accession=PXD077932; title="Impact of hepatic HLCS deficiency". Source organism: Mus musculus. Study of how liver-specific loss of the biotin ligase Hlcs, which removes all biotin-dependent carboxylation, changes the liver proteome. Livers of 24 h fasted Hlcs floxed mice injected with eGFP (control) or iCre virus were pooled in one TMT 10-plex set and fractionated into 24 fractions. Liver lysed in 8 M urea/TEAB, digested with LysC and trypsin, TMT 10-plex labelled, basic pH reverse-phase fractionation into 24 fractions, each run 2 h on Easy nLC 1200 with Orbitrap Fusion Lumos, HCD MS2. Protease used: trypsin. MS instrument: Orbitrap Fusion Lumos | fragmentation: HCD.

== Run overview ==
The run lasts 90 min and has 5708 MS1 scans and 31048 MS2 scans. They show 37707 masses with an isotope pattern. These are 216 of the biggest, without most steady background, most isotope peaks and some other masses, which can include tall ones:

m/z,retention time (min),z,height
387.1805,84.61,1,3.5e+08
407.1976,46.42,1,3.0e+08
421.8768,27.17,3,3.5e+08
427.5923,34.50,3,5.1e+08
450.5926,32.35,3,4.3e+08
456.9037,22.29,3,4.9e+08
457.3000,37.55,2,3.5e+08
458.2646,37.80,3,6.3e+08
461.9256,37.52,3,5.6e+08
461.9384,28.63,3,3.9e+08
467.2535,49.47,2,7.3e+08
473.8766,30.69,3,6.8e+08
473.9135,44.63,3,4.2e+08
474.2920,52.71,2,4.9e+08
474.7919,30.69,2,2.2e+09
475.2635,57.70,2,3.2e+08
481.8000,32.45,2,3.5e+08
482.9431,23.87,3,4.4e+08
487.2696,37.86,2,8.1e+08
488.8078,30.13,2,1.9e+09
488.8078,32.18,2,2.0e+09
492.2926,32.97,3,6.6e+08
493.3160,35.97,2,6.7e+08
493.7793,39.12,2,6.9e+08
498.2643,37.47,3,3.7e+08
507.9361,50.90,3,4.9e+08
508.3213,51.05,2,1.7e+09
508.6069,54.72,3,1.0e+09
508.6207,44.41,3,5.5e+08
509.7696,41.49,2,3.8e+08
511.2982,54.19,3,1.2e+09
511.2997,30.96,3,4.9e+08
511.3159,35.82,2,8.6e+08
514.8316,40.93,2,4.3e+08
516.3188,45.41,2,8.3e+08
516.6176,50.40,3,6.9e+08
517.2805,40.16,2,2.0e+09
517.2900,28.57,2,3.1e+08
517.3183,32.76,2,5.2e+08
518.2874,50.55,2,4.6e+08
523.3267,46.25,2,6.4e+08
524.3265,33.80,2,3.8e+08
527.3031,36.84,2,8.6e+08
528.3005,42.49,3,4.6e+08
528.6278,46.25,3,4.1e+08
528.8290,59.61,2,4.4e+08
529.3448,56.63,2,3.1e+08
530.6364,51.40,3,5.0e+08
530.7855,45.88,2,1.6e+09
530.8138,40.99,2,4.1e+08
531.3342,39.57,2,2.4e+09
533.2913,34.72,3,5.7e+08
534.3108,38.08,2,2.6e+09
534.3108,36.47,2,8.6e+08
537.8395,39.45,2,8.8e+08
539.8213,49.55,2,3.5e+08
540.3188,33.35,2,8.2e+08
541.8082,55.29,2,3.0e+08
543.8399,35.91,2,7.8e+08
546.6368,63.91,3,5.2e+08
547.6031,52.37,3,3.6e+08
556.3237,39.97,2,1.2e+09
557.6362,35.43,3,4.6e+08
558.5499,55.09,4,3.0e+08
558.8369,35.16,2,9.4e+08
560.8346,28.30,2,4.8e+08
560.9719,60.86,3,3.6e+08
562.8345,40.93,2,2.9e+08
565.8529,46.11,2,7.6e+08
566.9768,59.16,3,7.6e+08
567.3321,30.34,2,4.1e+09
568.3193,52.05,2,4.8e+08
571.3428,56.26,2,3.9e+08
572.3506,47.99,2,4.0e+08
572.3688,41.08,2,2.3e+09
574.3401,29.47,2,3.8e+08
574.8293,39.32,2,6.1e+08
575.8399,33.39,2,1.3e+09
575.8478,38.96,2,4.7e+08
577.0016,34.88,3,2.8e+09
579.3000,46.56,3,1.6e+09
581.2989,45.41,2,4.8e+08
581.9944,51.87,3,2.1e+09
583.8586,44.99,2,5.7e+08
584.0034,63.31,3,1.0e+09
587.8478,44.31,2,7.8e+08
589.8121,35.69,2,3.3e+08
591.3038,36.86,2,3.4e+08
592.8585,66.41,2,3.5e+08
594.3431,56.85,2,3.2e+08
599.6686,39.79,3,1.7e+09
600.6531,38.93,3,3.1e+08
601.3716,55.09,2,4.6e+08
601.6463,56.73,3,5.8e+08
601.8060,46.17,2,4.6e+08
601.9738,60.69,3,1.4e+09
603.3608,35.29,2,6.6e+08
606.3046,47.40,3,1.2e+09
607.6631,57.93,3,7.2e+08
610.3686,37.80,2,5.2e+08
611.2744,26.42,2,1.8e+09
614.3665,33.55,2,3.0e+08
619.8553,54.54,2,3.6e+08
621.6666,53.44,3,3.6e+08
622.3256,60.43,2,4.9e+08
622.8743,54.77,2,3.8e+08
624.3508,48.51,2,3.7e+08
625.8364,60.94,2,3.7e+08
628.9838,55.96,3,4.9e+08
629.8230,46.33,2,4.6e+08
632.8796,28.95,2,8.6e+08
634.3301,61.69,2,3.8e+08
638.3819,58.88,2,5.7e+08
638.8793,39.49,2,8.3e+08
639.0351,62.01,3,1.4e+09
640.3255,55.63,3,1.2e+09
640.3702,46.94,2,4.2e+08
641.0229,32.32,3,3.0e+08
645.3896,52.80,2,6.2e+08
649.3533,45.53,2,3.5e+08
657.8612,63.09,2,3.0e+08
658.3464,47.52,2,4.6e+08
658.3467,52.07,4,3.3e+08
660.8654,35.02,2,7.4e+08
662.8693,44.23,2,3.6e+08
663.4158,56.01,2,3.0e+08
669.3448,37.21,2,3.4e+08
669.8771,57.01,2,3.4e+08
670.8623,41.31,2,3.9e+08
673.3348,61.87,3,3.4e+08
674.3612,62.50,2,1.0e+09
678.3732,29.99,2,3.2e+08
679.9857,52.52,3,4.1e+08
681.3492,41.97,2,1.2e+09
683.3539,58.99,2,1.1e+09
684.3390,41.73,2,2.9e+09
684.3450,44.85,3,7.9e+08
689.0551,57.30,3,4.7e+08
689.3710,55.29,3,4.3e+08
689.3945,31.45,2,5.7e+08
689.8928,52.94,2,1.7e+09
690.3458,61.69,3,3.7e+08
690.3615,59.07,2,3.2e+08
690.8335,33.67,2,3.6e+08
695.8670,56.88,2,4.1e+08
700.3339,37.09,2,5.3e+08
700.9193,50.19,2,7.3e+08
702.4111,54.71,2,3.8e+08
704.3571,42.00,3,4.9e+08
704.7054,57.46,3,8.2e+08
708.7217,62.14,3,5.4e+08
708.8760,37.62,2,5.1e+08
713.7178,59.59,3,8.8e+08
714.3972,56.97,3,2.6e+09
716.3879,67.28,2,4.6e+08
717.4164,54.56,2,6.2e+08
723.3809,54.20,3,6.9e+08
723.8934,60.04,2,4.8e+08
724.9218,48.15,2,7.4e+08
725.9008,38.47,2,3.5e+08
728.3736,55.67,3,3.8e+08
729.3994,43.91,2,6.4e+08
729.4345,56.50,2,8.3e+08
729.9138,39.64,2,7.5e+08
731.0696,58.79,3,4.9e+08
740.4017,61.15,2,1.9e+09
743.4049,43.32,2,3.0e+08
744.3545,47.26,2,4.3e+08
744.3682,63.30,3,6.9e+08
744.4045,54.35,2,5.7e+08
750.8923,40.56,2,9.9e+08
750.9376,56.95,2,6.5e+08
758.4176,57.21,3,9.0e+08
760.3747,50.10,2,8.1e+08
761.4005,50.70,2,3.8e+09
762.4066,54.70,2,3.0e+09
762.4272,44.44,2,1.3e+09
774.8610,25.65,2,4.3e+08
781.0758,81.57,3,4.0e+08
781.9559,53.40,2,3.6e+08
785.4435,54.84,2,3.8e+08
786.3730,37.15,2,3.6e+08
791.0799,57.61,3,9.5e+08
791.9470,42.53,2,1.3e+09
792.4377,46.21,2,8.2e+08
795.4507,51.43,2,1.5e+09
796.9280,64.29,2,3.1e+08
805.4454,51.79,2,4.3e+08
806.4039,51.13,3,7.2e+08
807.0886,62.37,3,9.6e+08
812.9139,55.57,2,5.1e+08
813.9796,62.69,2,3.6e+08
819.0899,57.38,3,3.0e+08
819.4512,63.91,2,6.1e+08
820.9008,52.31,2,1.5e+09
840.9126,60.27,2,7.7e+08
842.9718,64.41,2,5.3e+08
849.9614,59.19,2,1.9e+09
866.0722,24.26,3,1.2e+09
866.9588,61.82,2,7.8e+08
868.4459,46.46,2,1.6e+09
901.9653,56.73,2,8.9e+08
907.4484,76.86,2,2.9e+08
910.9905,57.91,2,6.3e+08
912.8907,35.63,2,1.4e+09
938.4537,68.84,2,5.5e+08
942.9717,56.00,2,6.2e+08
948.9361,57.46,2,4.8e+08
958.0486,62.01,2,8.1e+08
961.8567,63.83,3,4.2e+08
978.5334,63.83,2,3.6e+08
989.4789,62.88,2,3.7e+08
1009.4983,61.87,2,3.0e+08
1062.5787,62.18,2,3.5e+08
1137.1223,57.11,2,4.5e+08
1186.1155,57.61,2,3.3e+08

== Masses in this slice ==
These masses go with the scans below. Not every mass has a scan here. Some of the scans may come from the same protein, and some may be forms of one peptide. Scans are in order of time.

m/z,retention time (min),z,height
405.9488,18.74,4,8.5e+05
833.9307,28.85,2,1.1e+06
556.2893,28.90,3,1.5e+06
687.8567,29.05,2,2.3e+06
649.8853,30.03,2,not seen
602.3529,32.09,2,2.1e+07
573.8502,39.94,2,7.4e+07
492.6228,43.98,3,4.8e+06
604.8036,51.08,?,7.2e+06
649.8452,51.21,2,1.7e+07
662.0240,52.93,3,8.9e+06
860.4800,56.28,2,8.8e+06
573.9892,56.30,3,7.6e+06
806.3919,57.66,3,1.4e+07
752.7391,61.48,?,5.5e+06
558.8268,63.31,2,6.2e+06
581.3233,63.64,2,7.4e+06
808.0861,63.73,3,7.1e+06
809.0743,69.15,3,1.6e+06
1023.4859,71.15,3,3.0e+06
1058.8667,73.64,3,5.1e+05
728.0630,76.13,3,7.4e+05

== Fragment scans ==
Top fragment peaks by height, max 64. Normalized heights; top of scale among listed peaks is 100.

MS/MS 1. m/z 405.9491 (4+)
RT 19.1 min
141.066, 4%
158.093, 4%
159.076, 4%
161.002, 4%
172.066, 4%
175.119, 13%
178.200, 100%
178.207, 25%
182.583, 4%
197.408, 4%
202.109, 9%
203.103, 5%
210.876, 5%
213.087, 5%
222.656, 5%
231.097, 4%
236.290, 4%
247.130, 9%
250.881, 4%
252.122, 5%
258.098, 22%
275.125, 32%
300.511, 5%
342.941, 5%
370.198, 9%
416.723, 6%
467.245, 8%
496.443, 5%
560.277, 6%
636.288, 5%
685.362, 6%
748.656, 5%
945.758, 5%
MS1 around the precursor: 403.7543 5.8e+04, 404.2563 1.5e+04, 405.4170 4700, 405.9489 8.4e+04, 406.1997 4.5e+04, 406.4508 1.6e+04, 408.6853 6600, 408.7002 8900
Fragment assignments: none
Possible sequences: not identified

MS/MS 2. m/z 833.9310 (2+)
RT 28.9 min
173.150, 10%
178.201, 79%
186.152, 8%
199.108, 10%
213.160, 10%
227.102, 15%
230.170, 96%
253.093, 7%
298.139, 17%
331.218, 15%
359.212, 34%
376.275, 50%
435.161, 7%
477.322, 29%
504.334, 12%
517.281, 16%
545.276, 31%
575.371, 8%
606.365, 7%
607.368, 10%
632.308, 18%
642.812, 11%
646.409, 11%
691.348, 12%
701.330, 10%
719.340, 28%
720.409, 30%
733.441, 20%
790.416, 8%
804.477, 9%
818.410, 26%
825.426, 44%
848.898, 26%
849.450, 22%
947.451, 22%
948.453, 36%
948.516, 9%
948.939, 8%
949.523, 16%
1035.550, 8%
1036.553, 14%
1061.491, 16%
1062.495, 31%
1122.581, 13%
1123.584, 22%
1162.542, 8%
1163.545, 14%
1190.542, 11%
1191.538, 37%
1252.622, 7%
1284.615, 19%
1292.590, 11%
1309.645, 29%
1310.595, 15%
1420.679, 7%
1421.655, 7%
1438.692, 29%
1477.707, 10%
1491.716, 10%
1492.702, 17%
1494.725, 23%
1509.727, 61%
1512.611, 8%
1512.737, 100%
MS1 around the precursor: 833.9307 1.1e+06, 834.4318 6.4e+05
Fragment assignments:
230.170 tag ion
331.218 a1+
359.212 b1+
376.275 y1+
477.322 y2+
517.281 a3+
545.276 b3+
606.365 y3+
632.308 b4+
691.348 a5+
701.330 b5-H2O+
719.340 b5+
720.409 y4+
790.416 a6+
818.410 b6+
849.450 y5+
947.451 b7+
948.516 y6+
1035.550 y7+
1061.491 b8+
1122.581 y8+
1162.542 a9+
1190.542 b9+
Possible sequences: {"[TMT6plex]-EGESSVENETK[TMT6plex]": 0.99}

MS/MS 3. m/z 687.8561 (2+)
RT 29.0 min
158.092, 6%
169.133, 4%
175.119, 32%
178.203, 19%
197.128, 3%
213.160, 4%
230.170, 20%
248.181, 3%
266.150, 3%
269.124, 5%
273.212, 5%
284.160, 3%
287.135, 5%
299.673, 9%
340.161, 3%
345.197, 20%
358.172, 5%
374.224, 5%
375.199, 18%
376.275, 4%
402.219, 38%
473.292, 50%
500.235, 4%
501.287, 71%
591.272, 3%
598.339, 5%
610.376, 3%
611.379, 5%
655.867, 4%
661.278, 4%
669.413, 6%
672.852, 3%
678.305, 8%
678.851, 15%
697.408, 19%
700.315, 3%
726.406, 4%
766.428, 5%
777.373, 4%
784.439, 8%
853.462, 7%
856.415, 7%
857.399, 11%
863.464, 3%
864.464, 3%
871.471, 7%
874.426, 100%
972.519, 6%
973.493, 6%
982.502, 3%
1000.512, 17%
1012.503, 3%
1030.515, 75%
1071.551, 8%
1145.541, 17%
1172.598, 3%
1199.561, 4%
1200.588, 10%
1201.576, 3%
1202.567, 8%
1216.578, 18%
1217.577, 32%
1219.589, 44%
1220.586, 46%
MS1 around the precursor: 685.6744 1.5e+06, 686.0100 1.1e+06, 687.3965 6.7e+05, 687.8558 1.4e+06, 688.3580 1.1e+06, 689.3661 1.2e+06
Fragment assignments:
158.092 y1-NH3+
169.133 int VP-CO
175.119 y1+
197.128 int VP
230.170 tag ion
266.150 int PVS-H2O
284.160 int PVS
287.135 y2-NH3+
345.197 b1+
358.172 y3-NH3+
374.224 a2+
375.199 y3+
402.219 b2+
473.292 a3+
500.235 int PVSSE
501.287 b3+
591.272 y5+
598.339 b4+
661.278 y6-NH3+
669.413 a5+
678.305 y6+
678.851 precursor-H2O++
697.408 b5+
766.428 b6-H2O+
777.373 y7+
784.439 b6+
853.462 b7-H2O+
856.415 y8-H2O+
857.399 y8-NH3+
871.471 b7+
874.426 y8+
972.519 a8+
973.493 y9+
982.502 b8-H2O+
1000.512 b8+
1012.503 y10-H2O+
1030.515 y10+
1071.551 b9+
1172.598 a10+
1200.588 b10+
Possible sequences: {"[TMT6plex]-DGVPVSSEAER": 0.99}

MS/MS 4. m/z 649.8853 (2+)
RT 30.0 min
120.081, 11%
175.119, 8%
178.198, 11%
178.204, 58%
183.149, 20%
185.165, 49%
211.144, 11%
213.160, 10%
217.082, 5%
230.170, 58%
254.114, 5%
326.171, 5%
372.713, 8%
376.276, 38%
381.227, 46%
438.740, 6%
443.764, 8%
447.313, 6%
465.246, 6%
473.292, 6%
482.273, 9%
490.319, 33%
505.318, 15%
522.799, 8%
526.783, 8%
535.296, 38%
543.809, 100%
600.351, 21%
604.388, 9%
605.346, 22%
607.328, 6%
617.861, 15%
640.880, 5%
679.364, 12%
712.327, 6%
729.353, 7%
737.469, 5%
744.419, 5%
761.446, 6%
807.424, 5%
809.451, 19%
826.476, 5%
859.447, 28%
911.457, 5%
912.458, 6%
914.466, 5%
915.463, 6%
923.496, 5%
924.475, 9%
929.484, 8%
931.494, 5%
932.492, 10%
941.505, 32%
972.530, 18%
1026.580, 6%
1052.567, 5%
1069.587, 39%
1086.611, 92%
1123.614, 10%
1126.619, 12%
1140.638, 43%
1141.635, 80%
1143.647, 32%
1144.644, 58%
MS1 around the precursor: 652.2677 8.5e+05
Fragment assignments:
183.149 int IP-CO
185.165 a2+
211.144 int IP
213.160 b2+
230.170 tag ion
326.171 int PLD
372.713 y4-NH3++
376.276 y1+
381.227 y4++
438.740 y5++
473.292 y2-NH3+
482.273 int PLDR
490.319 y2+
535.296 y7-NH3++
543.809 y7++
600.351 y8++
605.346 y3+
640.880 precursor-H2O++
744.419 y4-NH3+
761.446 y4+
809.451 b7+
859.447 y5-NH3+
923.496 b8+
972.530 y6-NH3+
1069.587 y7-NH3+
1086.611 y7+
Possible sequences: {"VIPLDRDNK[TMT6plex]": 0.99}

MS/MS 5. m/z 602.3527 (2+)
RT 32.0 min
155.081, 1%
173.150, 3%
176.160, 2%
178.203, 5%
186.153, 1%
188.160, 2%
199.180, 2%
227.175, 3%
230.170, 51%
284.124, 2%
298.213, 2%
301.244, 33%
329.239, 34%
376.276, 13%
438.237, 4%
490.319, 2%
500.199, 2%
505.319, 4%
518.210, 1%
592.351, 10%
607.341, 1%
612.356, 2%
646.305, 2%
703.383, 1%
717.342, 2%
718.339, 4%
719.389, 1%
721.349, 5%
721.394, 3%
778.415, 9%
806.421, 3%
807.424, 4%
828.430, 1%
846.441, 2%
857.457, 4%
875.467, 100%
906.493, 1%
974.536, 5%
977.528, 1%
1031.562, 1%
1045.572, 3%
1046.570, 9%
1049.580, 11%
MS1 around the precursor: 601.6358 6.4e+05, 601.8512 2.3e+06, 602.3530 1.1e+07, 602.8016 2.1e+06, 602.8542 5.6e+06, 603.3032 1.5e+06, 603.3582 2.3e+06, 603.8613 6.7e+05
Fragment assignments:
155.081 int PG
230.170 tag ion
284.124 int PGE
301.244 a1+
329.239 b1+
376.276 y1+
438.237 y6++
500.199 int PGESE
505.319 y2+
592.351 y3+
612.356 b4+
703.383 y4-H2O+
721.394 y4+
778.415 y5+
828.430 b6+
857.457 y6-H2O+
875.467 y6+
Possible sequences: {"[TMT6plex]-VPGESEK[TMT6plex]": 0.99}

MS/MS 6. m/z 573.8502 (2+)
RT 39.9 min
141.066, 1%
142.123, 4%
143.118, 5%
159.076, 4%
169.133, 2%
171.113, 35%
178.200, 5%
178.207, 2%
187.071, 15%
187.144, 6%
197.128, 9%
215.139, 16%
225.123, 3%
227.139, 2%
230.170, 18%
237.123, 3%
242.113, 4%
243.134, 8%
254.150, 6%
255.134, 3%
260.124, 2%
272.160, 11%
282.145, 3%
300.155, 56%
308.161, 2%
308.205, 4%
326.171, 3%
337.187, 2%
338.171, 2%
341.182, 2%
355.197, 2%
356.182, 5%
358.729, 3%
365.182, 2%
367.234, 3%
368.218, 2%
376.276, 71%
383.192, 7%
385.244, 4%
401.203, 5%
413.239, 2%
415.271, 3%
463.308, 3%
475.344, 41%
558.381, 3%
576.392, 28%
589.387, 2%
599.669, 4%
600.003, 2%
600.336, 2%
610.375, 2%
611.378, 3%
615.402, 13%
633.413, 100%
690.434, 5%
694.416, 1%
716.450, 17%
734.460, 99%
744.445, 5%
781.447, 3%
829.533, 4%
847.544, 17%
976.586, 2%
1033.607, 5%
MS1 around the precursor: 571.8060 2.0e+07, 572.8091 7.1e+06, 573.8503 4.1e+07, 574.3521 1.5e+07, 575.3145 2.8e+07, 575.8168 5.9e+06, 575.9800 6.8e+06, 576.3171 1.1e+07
Fragment assignments:
141.066 int TG-H2O
143.118 a2+
159.076 int TG
171.113 b2+
187.071 int GE
187.144 int LT-CO
197.128 int LT-H2O
215.139 int LT
225.123 int EL-H2O
230.170 tag ion
242.113 int TGT-H2O
243.134 int EL
260.124 int TGT
272.160 a3+
282.145 b3-H2O+
300.155 b3+
308.205 y4-H2O++
358.729 y5-H2O++
376.276 y1+
385.244 a4+
401.203 int GELT
413.239 b4+
415.271 y6-H2O++
475.344 y2+
558.381 y3-H2O+
576.392 y3+
615.402 y4-H2O+
633.413 y4+
716.450 y5-H2O+
734.460 y5+
829.533 y6-H2O+
847.544 y6+
976.586 y7+
1033.607 y8+
Possible sequences: {"LGELTGTVK[TMT6plex]": 0.99}

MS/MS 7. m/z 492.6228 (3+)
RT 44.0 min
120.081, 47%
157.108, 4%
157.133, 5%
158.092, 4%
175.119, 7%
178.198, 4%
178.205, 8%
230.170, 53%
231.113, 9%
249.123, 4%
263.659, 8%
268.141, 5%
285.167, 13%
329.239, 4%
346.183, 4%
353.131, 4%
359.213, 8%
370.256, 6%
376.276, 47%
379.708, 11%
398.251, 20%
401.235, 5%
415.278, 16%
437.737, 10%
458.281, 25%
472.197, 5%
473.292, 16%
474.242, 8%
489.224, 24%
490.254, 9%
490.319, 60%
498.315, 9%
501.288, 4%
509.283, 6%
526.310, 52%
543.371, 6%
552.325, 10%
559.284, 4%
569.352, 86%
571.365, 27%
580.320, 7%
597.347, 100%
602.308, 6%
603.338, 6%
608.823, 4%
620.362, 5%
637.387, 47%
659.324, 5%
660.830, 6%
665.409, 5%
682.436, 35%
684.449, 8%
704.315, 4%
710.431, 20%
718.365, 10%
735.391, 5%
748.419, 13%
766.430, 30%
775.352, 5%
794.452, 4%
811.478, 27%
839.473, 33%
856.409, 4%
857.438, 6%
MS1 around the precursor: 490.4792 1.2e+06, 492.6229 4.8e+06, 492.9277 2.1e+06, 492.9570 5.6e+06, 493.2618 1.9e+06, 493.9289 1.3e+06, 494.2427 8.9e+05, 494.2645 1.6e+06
Fragment assignments:
120.081 imm(F)
230.170 tag ion
263.659 b4++
268.141 b2-NH3+
285.167 b2+
370.256 a3+
376.276 y1+
398.251 b3+
473.292 y2-NH3+
490.319 y2+
498.315 a4+
509.283 b4-NH3+
526.310 b4+
569.352 a5+
580.320 b5-NH3+
597.347 b5+
620.362 y3-NH3+
637.387 y3+
682.436 a6+
710.431 b6+
748.419 y4-H2O+
766.430 y4+
811.478 a7+
839.473 b7+
Possible sequences: {"RQLQAIEFNK[TMT6plex]": 0.99}

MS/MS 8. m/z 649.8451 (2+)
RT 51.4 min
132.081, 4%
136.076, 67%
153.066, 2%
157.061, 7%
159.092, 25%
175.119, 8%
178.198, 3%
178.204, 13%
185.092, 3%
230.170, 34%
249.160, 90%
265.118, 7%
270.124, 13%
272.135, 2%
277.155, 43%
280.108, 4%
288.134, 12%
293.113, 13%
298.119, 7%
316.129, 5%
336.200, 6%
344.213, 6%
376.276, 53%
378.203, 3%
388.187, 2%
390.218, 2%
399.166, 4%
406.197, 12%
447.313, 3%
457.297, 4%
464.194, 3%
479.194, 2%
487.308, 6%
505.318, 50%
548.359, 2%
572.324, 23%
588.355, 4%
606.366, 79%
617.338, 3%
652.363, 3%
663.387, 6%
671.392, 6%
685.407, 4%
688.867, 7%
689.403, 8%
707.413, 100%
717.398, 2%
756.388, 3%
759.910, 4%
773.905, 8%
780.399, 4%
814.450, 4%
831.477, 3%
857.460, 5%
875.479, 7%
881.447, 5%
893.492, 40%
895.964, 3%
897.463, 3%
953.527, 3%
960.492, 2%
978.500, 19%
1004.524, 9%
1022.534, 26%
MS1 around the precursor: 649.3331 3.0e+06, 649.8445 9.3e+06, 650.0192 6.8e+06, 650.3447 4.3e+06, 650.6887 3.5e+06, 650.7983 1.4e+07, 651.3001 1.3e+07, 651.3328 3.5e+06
Fragment assignments:
136.076 imm(Y)
159.092 imm(W)
230.170 tag ion
249.160 a2+
265.118 int YE-CO
270.124 int WT-H2O
277.155 b2+
288.134 int WT
293.113 int YE
298.119 int EW-H2O
316.129 int EW
376.276 y1+
378.203 a3+
388.187 b3-H2O+
406.197 b3+
479.194 int YEW
487.308 y2-H2O+
505.318 y2+
588.355 y3-H2O+
606.366 y3+
689.403 y4-H2O+
707.413 y4+
875.479 y5-H2O+
893.492 y5+
1004.524 y6-H2O+
1022.534 y6+
Possible sequences: {"LYEWTTEK[TMT6plex]": 0.99}

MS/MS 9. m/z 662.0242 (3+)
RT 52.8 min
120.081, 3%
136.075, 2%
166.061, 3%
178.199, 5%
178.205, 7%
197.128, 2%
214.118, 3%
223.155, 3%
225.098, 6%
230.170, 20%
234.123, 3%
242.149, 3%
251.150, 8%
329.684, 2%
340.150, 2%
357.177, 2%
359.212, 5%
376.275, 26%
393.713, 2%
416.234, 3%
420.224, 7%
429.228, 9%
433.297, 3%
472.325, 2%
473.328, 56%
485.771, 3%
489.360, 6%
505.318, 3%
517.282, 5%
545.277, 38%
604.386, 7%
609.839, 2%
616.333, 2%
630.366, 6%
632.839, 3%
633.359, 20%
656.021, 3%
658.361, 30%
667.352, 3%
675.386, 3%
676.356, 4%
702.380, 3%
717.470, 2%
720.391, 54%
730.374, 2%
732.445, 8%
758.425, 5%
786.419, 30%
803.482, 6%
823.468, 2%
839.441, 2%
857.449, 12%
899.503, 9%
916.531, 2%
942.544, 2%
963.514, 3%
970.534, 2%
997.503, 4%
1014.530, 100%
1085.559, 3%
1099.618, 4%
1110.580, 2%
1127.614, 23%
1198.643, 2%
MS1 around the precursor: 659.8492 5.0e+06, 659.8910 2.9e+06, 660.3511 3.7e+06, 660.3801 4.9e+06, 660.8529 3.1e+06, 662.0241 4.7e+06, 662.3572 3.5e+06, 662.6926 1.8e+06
Fragment assignments:
223.155 int LH-CO
225.098 int HS
230.170 tag ion
242.149 int IQ
251.150 int LH
357.177 int QLD
359.212 b1+
376.275 y1+
416.234 b2+
420.224 y5-H2O++
429.228 y5++
473.328 y2+
485.771 y6++
517.282 a3+
545.277 b3+
616.333 y3-NH3+
630.366 a4+
632.839 b9++
633.359 y3+
656.021 precursor-H2O+++
658.361 b4+
667.352 b10-H2O++
676.356 b10++
702.380 y4-H2O+
720.391 y4+
758.425 a5+
786.419 b5+
839.441 y5-H2O+
857.449 y5+
899.503 b6+
970.534 y6+
997.503 b7-NH3+
1014.530 b7+
1085.559 y7+
1099.618 a8+
1110.580 b8-NH3+
1127.614 b8+
1198.643 y8+
Possible sequences: {"[TMT6plex]-EGEIQLDLHSC[Carbamidomethyl]PK[TMT6plex]": 0.99}

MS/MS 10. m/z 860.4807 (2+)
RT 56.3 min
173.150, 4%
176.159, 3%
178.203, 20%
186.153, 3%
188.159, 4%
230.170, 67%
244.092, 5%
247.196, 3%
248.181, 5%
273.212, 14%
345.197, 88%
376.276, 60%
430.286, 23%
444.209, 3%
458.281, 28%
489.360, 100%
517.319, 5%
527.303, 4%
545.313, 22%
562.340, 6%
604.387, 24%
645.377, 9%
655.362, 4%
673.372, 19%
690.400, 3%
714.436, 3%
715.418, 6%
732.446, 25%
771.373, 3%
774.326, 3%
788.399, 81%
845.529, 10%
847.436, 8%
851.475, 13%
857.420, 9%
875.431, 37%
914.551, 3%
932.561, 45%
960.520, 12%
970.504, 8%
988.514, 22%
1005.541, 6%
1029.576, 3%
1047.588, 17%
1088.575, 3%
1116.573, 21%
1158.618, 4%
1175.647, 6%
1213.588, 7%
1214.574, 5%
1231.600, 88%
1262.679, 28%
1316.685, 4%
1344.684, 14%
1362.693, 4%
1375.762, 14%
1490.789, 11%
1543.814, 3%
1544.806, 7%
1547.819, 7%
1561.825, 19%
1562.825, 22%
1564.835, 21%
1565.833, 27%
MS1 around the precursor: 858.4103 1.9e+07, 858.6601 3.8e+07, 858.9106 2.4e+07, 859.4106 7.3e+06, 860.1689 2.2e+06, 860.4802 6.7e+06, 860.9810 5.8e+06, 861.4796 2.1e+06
Fragment assignments:
230.170 tag ion
244.092 int QD
345.197 b1+
376.276 y1+
430.286 a2+
444.209 int ISQD
458.281 b2+
489.360 y2+
517.319 a3+
527.303 b3-H2O+
545.313 b3+
604.387 y3+
645.377 a4+
655.362 b4-H2O+
673.372 b4+
714.436 y4-H2O+
715.418 y4-NH3+
732.446 y4+
771.373 b5-NH3+
788.399 b5+
845.529 y5+
847.436 a6+
851.475 precursor-H2O++
857.420 b6-H2O+
875.431 b6+
914.551 y6-H2O+
932.561 y6+
960.520 a7+
970.504 b7-H2O+
988.514 b7+
1029.576 y7-H2O+
1047.588 y7+
1088.575 a8+
1116.573 b8+
1158.618 y8-NH3+
1175.647 y8+
1213.588 b9-H2O+
1214.574 b9-NH3+
1231.600 b9+
1262.679 y9+
1316.685 a10+
1344.684 b10+
1375.762 y10+
Possible sequences: {"[TMT6plex]-DISQDSLQDIK[TMT6plex]": 0.99}

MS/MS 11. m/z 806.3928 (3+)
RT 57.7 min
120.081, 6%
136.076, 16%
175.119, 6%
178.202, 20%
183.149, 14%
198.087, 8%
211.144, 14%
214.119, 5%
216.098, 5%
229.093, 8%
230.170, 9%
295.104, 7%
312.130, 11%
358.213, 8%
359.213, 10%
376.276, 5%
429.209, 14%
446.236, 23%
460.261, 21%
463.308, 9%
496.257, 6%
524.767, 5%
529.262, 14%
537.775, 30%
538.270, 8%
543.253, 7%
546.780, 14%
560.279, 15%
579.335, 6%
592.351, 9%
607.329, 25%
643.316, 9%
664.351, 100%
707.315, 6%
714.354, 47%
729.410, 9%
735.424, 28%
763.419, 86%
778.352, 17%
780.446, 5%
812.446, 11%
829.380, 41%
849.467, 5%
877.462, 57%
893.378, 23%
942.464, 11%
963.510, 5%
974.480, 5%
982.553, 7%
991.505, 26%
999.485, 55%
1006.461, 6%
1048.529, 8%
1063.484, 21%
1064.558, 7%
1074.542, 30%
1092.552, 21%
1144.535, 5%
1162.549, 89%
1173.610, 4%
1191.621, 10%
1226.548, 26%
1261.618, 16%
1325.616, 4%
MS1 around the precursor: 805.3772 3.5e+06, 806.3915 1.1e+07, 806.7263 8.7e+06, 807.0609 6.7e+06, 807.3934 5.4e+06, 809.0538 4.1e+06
Fragment assignments:
120.081 imm(F)
136.076 imm(Y)
175.119 y1+
198.087 int NT-H2O
214.119 int VN
216.098 int NT
229.093 int NN
230.170 tag ion
359.213 b1+
429.209 y4-NH3+
446.236 y4+
460.261 b2+
543.253 y5-NH3+
560.279 y5+
579.335 a3+
607.329 b3+
643.316 y6-CH4SO+
664.351 b4+
707.315 y6+
714.354 y7-CH4SO+
735.424 a5+
763.419 b5+
778.352 y7+
829.380 y8-CH4SO+
849.467 a6+
877.462 b6+
893.378 y8+
942.464 y9-CH4SO+
963.510 a7+
974.480 b7-NH3+
991.505 b7+
999.485 y10-CH4SO+
1006.461 y9+
1063.484 y10+
1064.558 a8+
1074.542 b8-H2O+
1092.552 b8+
1162.549 y11-CH4SO+
1173.610 b9-H2O+
1191.621 b9+
1226.548 y11+
1261.618 y12-CH4SO+
1325.616 y12+
Possible sequences: {"[TMT6plex]-ETFGVNNTVYGIDAM[Oxidation]NPSSR": 0.99}

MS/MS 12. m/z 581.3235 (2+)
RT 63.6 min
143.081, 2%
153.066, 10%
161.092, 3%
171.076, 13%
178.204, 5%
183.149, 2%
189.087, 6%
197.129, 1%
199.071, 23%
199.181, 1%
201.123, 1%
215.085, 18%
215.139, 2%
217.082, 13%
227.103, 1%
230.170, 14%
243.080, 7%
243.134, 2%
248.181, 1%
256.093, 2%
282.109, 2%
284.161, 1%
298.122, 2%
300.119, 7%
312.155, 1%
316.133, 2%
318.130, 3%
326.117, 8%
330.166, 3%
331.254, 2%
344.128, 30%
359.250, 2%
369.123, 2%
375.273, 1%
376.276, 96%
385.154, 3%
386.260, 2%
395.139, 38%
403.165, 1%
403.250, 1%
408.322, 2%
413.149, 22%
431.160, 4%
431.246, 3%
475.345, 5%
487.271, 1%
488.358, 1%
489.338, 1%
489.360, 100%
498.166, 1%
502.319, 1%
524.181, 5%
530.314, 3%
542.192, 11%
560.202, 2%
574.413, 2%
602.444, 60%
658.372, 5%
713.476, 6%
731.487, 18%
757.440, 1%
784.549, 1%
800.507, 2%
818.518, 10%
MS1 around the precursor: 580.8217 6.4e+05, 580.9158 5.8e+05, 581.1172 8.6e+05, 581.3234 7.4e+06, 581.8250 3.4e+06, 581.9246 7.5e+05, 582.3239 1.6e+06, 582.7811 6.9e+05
Fragment assignments:
189.087 int TD-CO
199.071 int TD-H2O
217.082 int TD
230.170 tag ion
312.155 int TDL-H2O
316.133 a3+
326.117 b3-H2O+
330.166 int TDL
344.128 b3+
359.250 y1-NH3+
376.276 y1+
489.360 y2+
542.192 b5-H2O+
560.202 b5+
602.444 y3+
800.507 y5-H2O+
818.518 y5+
Possible sequences: {"[Acetyl]-M[Oxidation]PGTDLLK[TMT6plex]": 0.25}

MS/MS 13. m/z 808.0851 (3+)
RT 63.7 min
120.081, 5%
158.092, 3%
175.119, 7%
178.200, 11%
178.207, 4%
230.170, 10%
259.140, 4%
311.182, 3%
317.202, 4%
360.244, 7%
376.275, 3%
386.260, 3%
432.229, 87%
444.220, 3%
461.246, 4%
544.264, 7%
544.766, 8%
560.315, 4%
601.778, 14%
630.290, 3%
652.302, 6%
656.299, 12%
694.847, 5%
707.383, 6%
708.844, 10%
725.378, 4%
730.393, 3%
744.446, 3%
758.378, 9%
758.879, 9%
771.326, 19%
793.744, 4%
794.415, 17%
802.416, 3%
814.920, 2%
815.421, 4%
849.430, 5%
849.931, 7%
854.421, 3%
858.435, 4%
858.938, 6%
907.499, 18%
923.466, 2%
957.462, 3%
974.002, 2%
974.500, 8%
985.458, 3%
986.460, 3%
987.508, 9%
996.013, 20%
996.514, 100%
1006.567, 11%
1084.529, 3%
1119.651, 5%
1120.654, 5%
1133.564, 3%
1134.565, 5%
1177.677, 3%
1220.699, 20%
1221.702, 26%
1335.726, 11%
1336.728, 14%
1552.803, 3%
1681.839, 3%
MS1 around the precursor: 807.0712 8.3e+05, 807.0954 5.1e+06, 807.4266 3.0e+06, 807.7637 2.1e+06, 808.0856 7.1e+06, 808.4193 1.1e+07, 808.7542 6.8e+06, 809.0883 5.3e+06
Fragment assignments:
120.081 imm(F)
158.092 y1-NH3+
175.119 y1+
230.170 tag ion
259.140 y2-NH3+
311.182 int PGR
317.202 b1+
432.229 b2+
444.220 y4-NH3+
461.246 y4+
544.264 b8++
544.766 b8++ iso1
560.315 y5+
601.778 b9++
652.302 b10++
656.299 int PGRETD
707.383 y6+
708.844 b11++
725.378 b5-NH3+
758.378 b12++
758.879 b12++ iso1
794.415 y7+
802.416 precursor-NH3+++
814.920 b13++
815.421 b13++ iso1
849.430 b14-H2O++
849.931 b14-H2O++ iso1
854.421 b6-NH3+
858.435 b14++
858.938 b14++ iso1
907.499 y8+
987.508 y18-NH3++
996.013 y18++
1006.567 y9+
1119.651 y10+
1120.654 y10+ iso1
1220.699 y11+
1221.702 y11+ iso1
1335.726 y12+
1336.728 y12+ iso1
Possible sequences: {"[TMT6plex]-SDPGRETDDTLVLSFVGQTR": 0.99}

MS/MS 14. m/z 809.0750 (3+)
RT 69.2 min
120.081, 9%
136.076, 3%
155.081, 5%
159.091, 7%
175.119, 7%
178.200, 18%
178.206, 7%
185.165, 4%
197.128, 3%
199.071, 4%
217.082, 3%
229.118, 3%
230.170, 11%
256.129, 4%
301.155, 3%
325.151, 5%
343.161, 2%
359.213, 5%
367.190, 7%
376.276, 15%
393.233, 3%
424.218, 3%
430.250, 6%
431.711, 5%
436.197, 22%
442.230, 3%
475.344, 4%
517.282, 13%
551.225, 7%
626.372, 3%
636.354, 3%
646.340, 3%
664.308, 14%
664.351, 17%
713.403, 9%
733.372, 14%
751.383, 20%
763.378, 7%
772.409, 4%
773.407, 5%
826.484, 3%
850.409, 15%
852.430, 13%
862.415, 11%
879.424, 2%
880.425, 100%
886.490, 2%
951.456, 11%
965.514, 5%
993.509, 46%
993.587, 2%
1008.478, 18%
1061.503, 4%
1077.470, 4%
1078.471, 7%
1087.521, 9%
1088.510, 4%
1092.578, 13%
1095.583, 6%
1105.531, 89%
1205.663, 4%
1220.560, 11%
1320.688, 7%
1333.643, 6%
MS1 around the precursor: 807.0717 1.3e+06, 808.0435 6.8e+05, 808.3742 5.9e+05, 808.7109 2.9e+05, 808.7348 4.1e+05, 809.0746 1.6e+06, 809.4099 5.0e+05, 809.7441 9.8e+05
Fragment assignments:
120.081 imm(F)
155.081 int PG
175.119 y1+
199.071 int SE-H2O
217.082 int SE
229.118 int LD
230.170 tag ion
256.129 int PGT
343.161 int PGTS
359.213 b1+
430.250 b2+
436.197 y3+
442.230 int PGTSV
517.282 b3+
551.225 y4+
636.354 a4+
646.340 b4-H2O+
664.308 y5+
664.351 b4+
733.372 b5-H2O+
751.383 b5+
763.378 y6+
773.407 y14++
850.409 y7+
852.430 a6+
862.415 b6-H2O+
880.425 b6+
951.456 y8+
965.514 a7+
993.509 b7+
1008.478 y9+
1087.521 y10-H2O+
1088.510 y10-NH3+
1092.578 b8+
1105.531 y10+
1205.663 b9+
1220.560 y11+
1320.688 b10+
1333.643 y12+
Possible sequences: {"[TMT6plex]-EASFSELVLDPGTSVIDTC[Carbamidomethyl]R": 0.99}

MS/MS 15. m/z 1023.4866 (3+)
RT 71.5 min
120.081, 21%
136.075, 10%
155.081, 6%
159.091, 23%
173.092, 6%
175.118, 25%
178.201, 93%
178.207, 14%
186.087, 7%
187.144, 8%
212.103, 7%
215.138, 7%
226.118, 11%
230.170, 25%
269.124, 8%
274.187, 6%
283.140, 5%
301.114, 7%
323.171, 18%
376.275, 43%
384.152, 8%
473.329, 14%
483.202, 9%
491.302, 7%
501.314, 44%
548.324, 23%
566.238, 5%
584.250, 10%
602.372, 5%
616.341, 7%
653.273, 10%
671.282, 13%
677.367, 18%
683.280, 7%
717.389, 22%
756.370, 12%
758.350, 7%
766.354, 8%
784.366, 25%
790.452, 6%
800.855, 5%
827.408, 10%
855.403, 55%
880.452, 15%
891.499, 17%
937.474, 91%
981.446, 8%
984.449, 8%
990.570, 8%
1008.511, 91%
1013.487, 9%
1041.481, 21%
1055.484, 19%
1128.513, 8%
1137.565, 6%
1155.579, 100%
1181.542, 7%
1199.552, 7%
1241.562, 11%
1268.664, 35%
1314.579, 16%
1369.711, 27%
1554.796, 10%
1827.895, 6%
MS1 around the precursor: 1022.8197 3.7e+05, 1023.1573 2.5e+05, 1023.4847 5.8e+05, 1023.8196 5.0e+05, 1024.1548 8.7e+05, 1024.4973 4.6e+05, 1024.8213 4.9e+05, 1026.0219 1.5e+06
Fragment assignments: none
Possible sequences: no confident match

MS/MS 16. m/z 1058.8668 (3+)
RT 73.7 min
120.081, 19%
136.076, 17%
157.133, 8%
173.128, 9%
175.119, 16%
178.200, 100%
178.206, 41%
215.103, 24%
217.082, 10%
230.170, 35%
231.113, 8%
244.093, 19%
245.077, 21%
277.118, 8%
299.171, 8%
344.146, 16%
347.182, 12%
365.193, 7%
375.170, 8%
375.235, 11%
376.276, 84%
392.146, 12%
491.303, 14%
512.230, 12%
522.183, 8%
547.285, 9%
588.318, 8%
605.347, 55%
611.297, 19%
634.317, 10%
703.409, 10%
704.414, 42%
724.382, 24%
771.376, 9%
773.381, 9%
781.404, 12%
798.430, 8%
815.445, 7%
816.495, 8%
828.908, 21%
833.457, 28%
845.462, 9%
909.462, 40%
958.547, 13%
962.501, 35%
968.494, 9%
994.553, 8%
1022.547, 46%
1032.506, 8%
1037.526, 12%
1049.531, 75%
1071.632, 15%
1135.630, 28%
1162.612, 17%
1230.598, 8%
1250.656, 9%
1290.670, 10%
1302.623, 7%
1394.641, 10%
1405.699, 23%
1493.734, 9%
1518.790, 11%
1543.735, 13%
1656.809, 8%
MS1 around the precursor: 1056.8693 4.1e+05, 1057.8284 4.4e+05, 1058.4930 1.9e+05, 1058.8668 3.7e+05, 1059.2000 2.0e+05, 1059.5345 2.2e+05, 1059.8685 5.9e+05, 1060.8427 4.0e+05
Fragment assignments:
136.076 imm(Y)
217.082 int SE
230.170 tag ion
244.093 int EN
245.077 int DE
299.171 int LGQ
347.182 b3-H2O+
365.193 b3+
375.170 int VQM[Oxidation]
376.276 y1+
491.303 y2+
512.230 b4+
522.183 int DENY
588.318 y3-NH3+
605.347 y3+
611.297 b5+
704.414 y4+
724.382 b6+
781.404 b7+
815.445 y5-H2O+
828.908 b14++
833.457 y5+
845.462 b8-CH4SO+
909.462 b8+
958.547 b9-CH4SO+
962.501 y6+
994.553 a9+
1022.547 b9+
1032.506 y7-NH3+
1037.526 precursor-CH4SO+++
1049.531 y7+
1071.632 b10-CH4SO+
1135.630 b10+
1162.612 y8+
1250.656 b11+
1290.670 y9+
1405.699 y10+
1493.734 b13+
1518.790 y11+
1656.809 b14+
Possible sequences: {"HVQM[Oxidation]VLGQLIDENYLDQLSEEVNDK[TMT6plex]": 0.99}

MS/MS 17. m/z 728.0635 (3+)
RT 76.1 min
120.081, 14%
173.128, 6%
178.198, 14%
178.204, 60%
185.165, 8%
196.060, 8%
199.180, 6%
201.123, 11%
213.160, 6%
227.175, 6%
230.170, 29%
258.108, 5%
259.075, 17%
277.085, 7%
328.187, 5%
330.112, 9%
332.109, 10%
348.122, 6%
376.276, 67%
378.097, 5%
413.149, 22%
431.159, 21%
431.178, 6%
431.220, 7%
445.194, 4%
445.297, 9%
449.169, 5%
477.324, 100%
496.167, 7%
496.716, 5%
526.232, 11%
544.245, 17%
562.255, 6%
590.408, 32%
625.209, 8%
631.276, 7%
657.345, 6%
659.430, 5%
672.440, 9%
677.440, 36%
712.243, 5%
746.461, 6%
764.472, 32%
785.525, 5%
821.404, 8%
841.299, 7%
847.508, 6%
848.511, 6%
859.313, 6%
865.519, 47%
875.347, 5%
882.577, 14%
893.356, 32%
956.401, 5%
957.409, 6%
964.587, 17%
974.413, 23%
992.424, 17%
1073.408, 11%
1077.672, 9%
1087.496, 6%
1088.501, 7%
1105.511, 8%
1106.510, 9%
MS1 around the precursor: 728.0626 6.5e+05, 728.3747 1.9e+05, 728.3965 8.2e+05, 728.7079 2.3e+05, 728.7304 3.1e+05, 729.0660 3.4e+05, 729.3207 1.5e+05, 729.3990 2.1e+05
Fragment assignments:
173.128 int IS-CO
185.165 int VI-CO
199.180 int II-CO
201.123 int IS
213.160 int VI
227.175 int II
230.170 tag ion
259.075 b2-H2O+
277.085 b2+
328.187 int DVI
330.112 b3-H2O+
332.109 int SED
348.122 b3+
376.276 y1+
431.159 b4-H2O+
431.178 int SEDV
445.194 int ISED
449.169 b4+
477.324 y2+
544.245 b5-H2O+
562.255 b5+
590.408 y3+
631.276 b6-H2O+
659.430 y4-H2O+
677.440 y4+
746.461 y5-H2O+
764.472 y5+
847.508 y6-H2O+
848.511 y6-H2O+ iso1
865.519 y6+
875.347 b8-H2O+
893.356 b8+
964.587 y7+
974.413 b9-H2O+
992.424 b9+
1077.672 y8+
1087.496 b10-H2O+
1088.501 b10-H2O+ iso1
1105.511 b10+
1106.510 b10+ iso1
Possible sequences: {"EM[Oxidation]ATISEDVIIVTSSLTK[TMT6plex]": 0.99}

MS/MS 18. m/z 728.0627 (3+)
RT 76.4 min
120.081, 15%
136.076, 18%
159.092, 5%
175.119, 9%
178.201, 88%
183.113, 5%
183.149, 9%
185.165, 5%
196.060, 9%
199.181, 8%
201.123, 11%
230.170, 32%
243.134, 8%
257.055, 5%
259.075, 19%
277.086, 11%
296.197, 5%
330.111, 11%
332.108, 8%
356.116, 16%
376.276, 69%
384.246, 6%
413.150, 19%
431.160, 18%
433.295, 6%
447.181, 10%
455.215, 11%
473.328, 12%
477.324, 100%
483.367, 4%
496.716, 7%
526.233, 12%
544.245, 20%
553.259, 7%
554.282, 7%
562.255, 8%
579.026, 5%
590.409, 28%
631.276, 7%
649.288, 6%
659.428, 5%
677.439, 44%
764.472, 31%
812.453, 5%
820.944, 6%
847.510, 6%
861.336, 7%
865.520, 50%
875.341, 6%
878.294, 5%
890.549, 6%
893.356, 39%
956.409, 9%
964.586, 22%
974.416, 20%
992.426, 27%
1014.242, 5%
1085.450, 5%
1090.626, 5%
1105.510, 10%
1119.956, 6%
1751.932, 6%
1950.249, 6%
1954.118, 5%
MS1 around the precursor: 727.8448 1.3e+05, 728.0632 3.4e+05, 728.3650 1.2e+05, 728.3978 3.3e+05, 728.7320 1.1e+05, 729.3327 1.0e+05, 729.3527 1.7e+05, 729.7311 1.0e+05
The same precursor as scan 17 and at about the same time. Recurring here: scan 17's b10+, y1+, y2+, y3+, y4+, y5+, y6+ and y7+.
Fragment assignments:
183.113 int IS-H2O
201.123 int IS
230.170 tag ion
259.075 b2-H2O+
277.086 b2+
330.111 b3-H2O+
332.108 int SED
376.276 y1+
431.160 b4-H2O+
477.324 y2+
544.245 b5-H2O+
562.255 b5+
590.409 y3+
631.276 b6-H2O+
649.288 b6+
659.428 y4-H2O+
677.439 y4+
764.472 y5+
847.510 y6-H2O+
865.520 y6+
875.341 b8-H2O+
893.356 b8+
964.586 y7+
974.416 b9-H2O+
992.426 b9+
1105.510 b10+
Possible sequences: {"EM[Oxidation]ATISEDVIIVTSSLTK[TMT6plex]": 0.99}

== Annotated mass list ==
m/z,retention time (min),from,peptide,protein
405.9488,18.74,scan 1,unknown,-
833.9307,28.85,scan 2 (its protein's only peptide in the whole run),[TMT6plex]-EGESSVENETK[TMT6plex],Cavin2 (rests on one peptide)
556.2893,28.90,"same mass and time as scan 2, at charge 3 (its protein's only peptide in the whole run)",[TMT6plex]-EGESSVENETK[TMT6plex],Cavin2 (rests on one peptide)
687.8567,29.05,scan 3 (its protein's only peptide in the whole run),[TMT6plex]-DGVPVSSEAER,Ergic3 (rests on one peptide)
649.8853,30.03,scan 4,VIPLDRDNK[TMT6plex],Ddb1
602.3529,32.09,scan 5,[TMT6plex]-VPGESEK[TMT6plex],Sntb1
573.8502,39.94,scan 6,LGELTGTVK[TMT6plex],Timm44
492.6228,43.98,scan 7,RQLQAIEFNK[TMT6plex],Srp72
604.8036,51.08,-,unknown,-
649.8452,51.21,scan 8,LYEWTTEK[TMT6plex],Ddb1
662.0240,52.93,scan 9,[TMT6plex]-EGEIQLDLHSC[Carbamidomethyl]PK[TMT6plex],Sntb1 (or a close relative)
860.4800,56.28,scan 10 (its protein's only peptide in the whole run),[TMT6plex]-DISQDSLQDIK[TMT6plex],Arih1 (rests on one peptide)
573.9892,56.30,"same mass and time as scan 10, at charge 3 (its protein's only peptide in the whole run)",[TMT6plex]-DISQDSLQDIK[TMT6plex],Arih1 (rests on one peptide)
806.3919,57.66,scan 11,[TMT6plex]-ETFGVNNTVYGIDAM[Oxidation]NPSSR,Eif3j1 (or a close relative)
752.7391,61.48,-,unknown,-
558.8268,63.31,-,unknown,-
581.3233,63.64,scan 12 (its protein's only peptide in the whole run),[Acetyl]-M[Oxidation]PGTDLLK[TMT6plex] (only a guess),"Sgpl1, if the peptide is right (rests on one peptide)"
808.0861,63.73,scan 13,[TMT6plex]-SDPGRETDDTLVLSFVGQTR,Ddb1
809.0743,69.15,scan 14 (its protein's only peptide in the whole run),[TMT6plex]-EASFSELVLDPGTSVIDTC[Carbamidomethyl]R,Yars2 (rests on one peptide)
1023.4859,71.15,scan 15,unknown,-
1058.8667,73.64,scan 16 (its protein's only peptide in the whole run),HVQM[Oxidation]VLGQLIDENYLDQLSEEVNDK[TMT6plex],Ufl1 (rests on one peptide)
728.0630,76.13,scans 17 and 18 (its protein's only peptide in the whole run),EM[Oxidation]ATISEDVIIVTSSLTK[TMT6plex],Copg2 (rests on one peptide)

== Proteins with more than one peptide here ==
- Scans 4, 8 and 13: 3 peptides of DNA damage-binding protein 1 (Ddb1, Q3U1J4). These scans cover residues 142-150, 415-434 and 890-897 of its 1140 residues.
- Scans 5 and 9: 2 peptides of Beta-1-syntrophin (Sntb1, Q99L88). These scans cover residues 332-338 and 504-516 of its 537 residues. 1 of the peptides could also come from a close relative.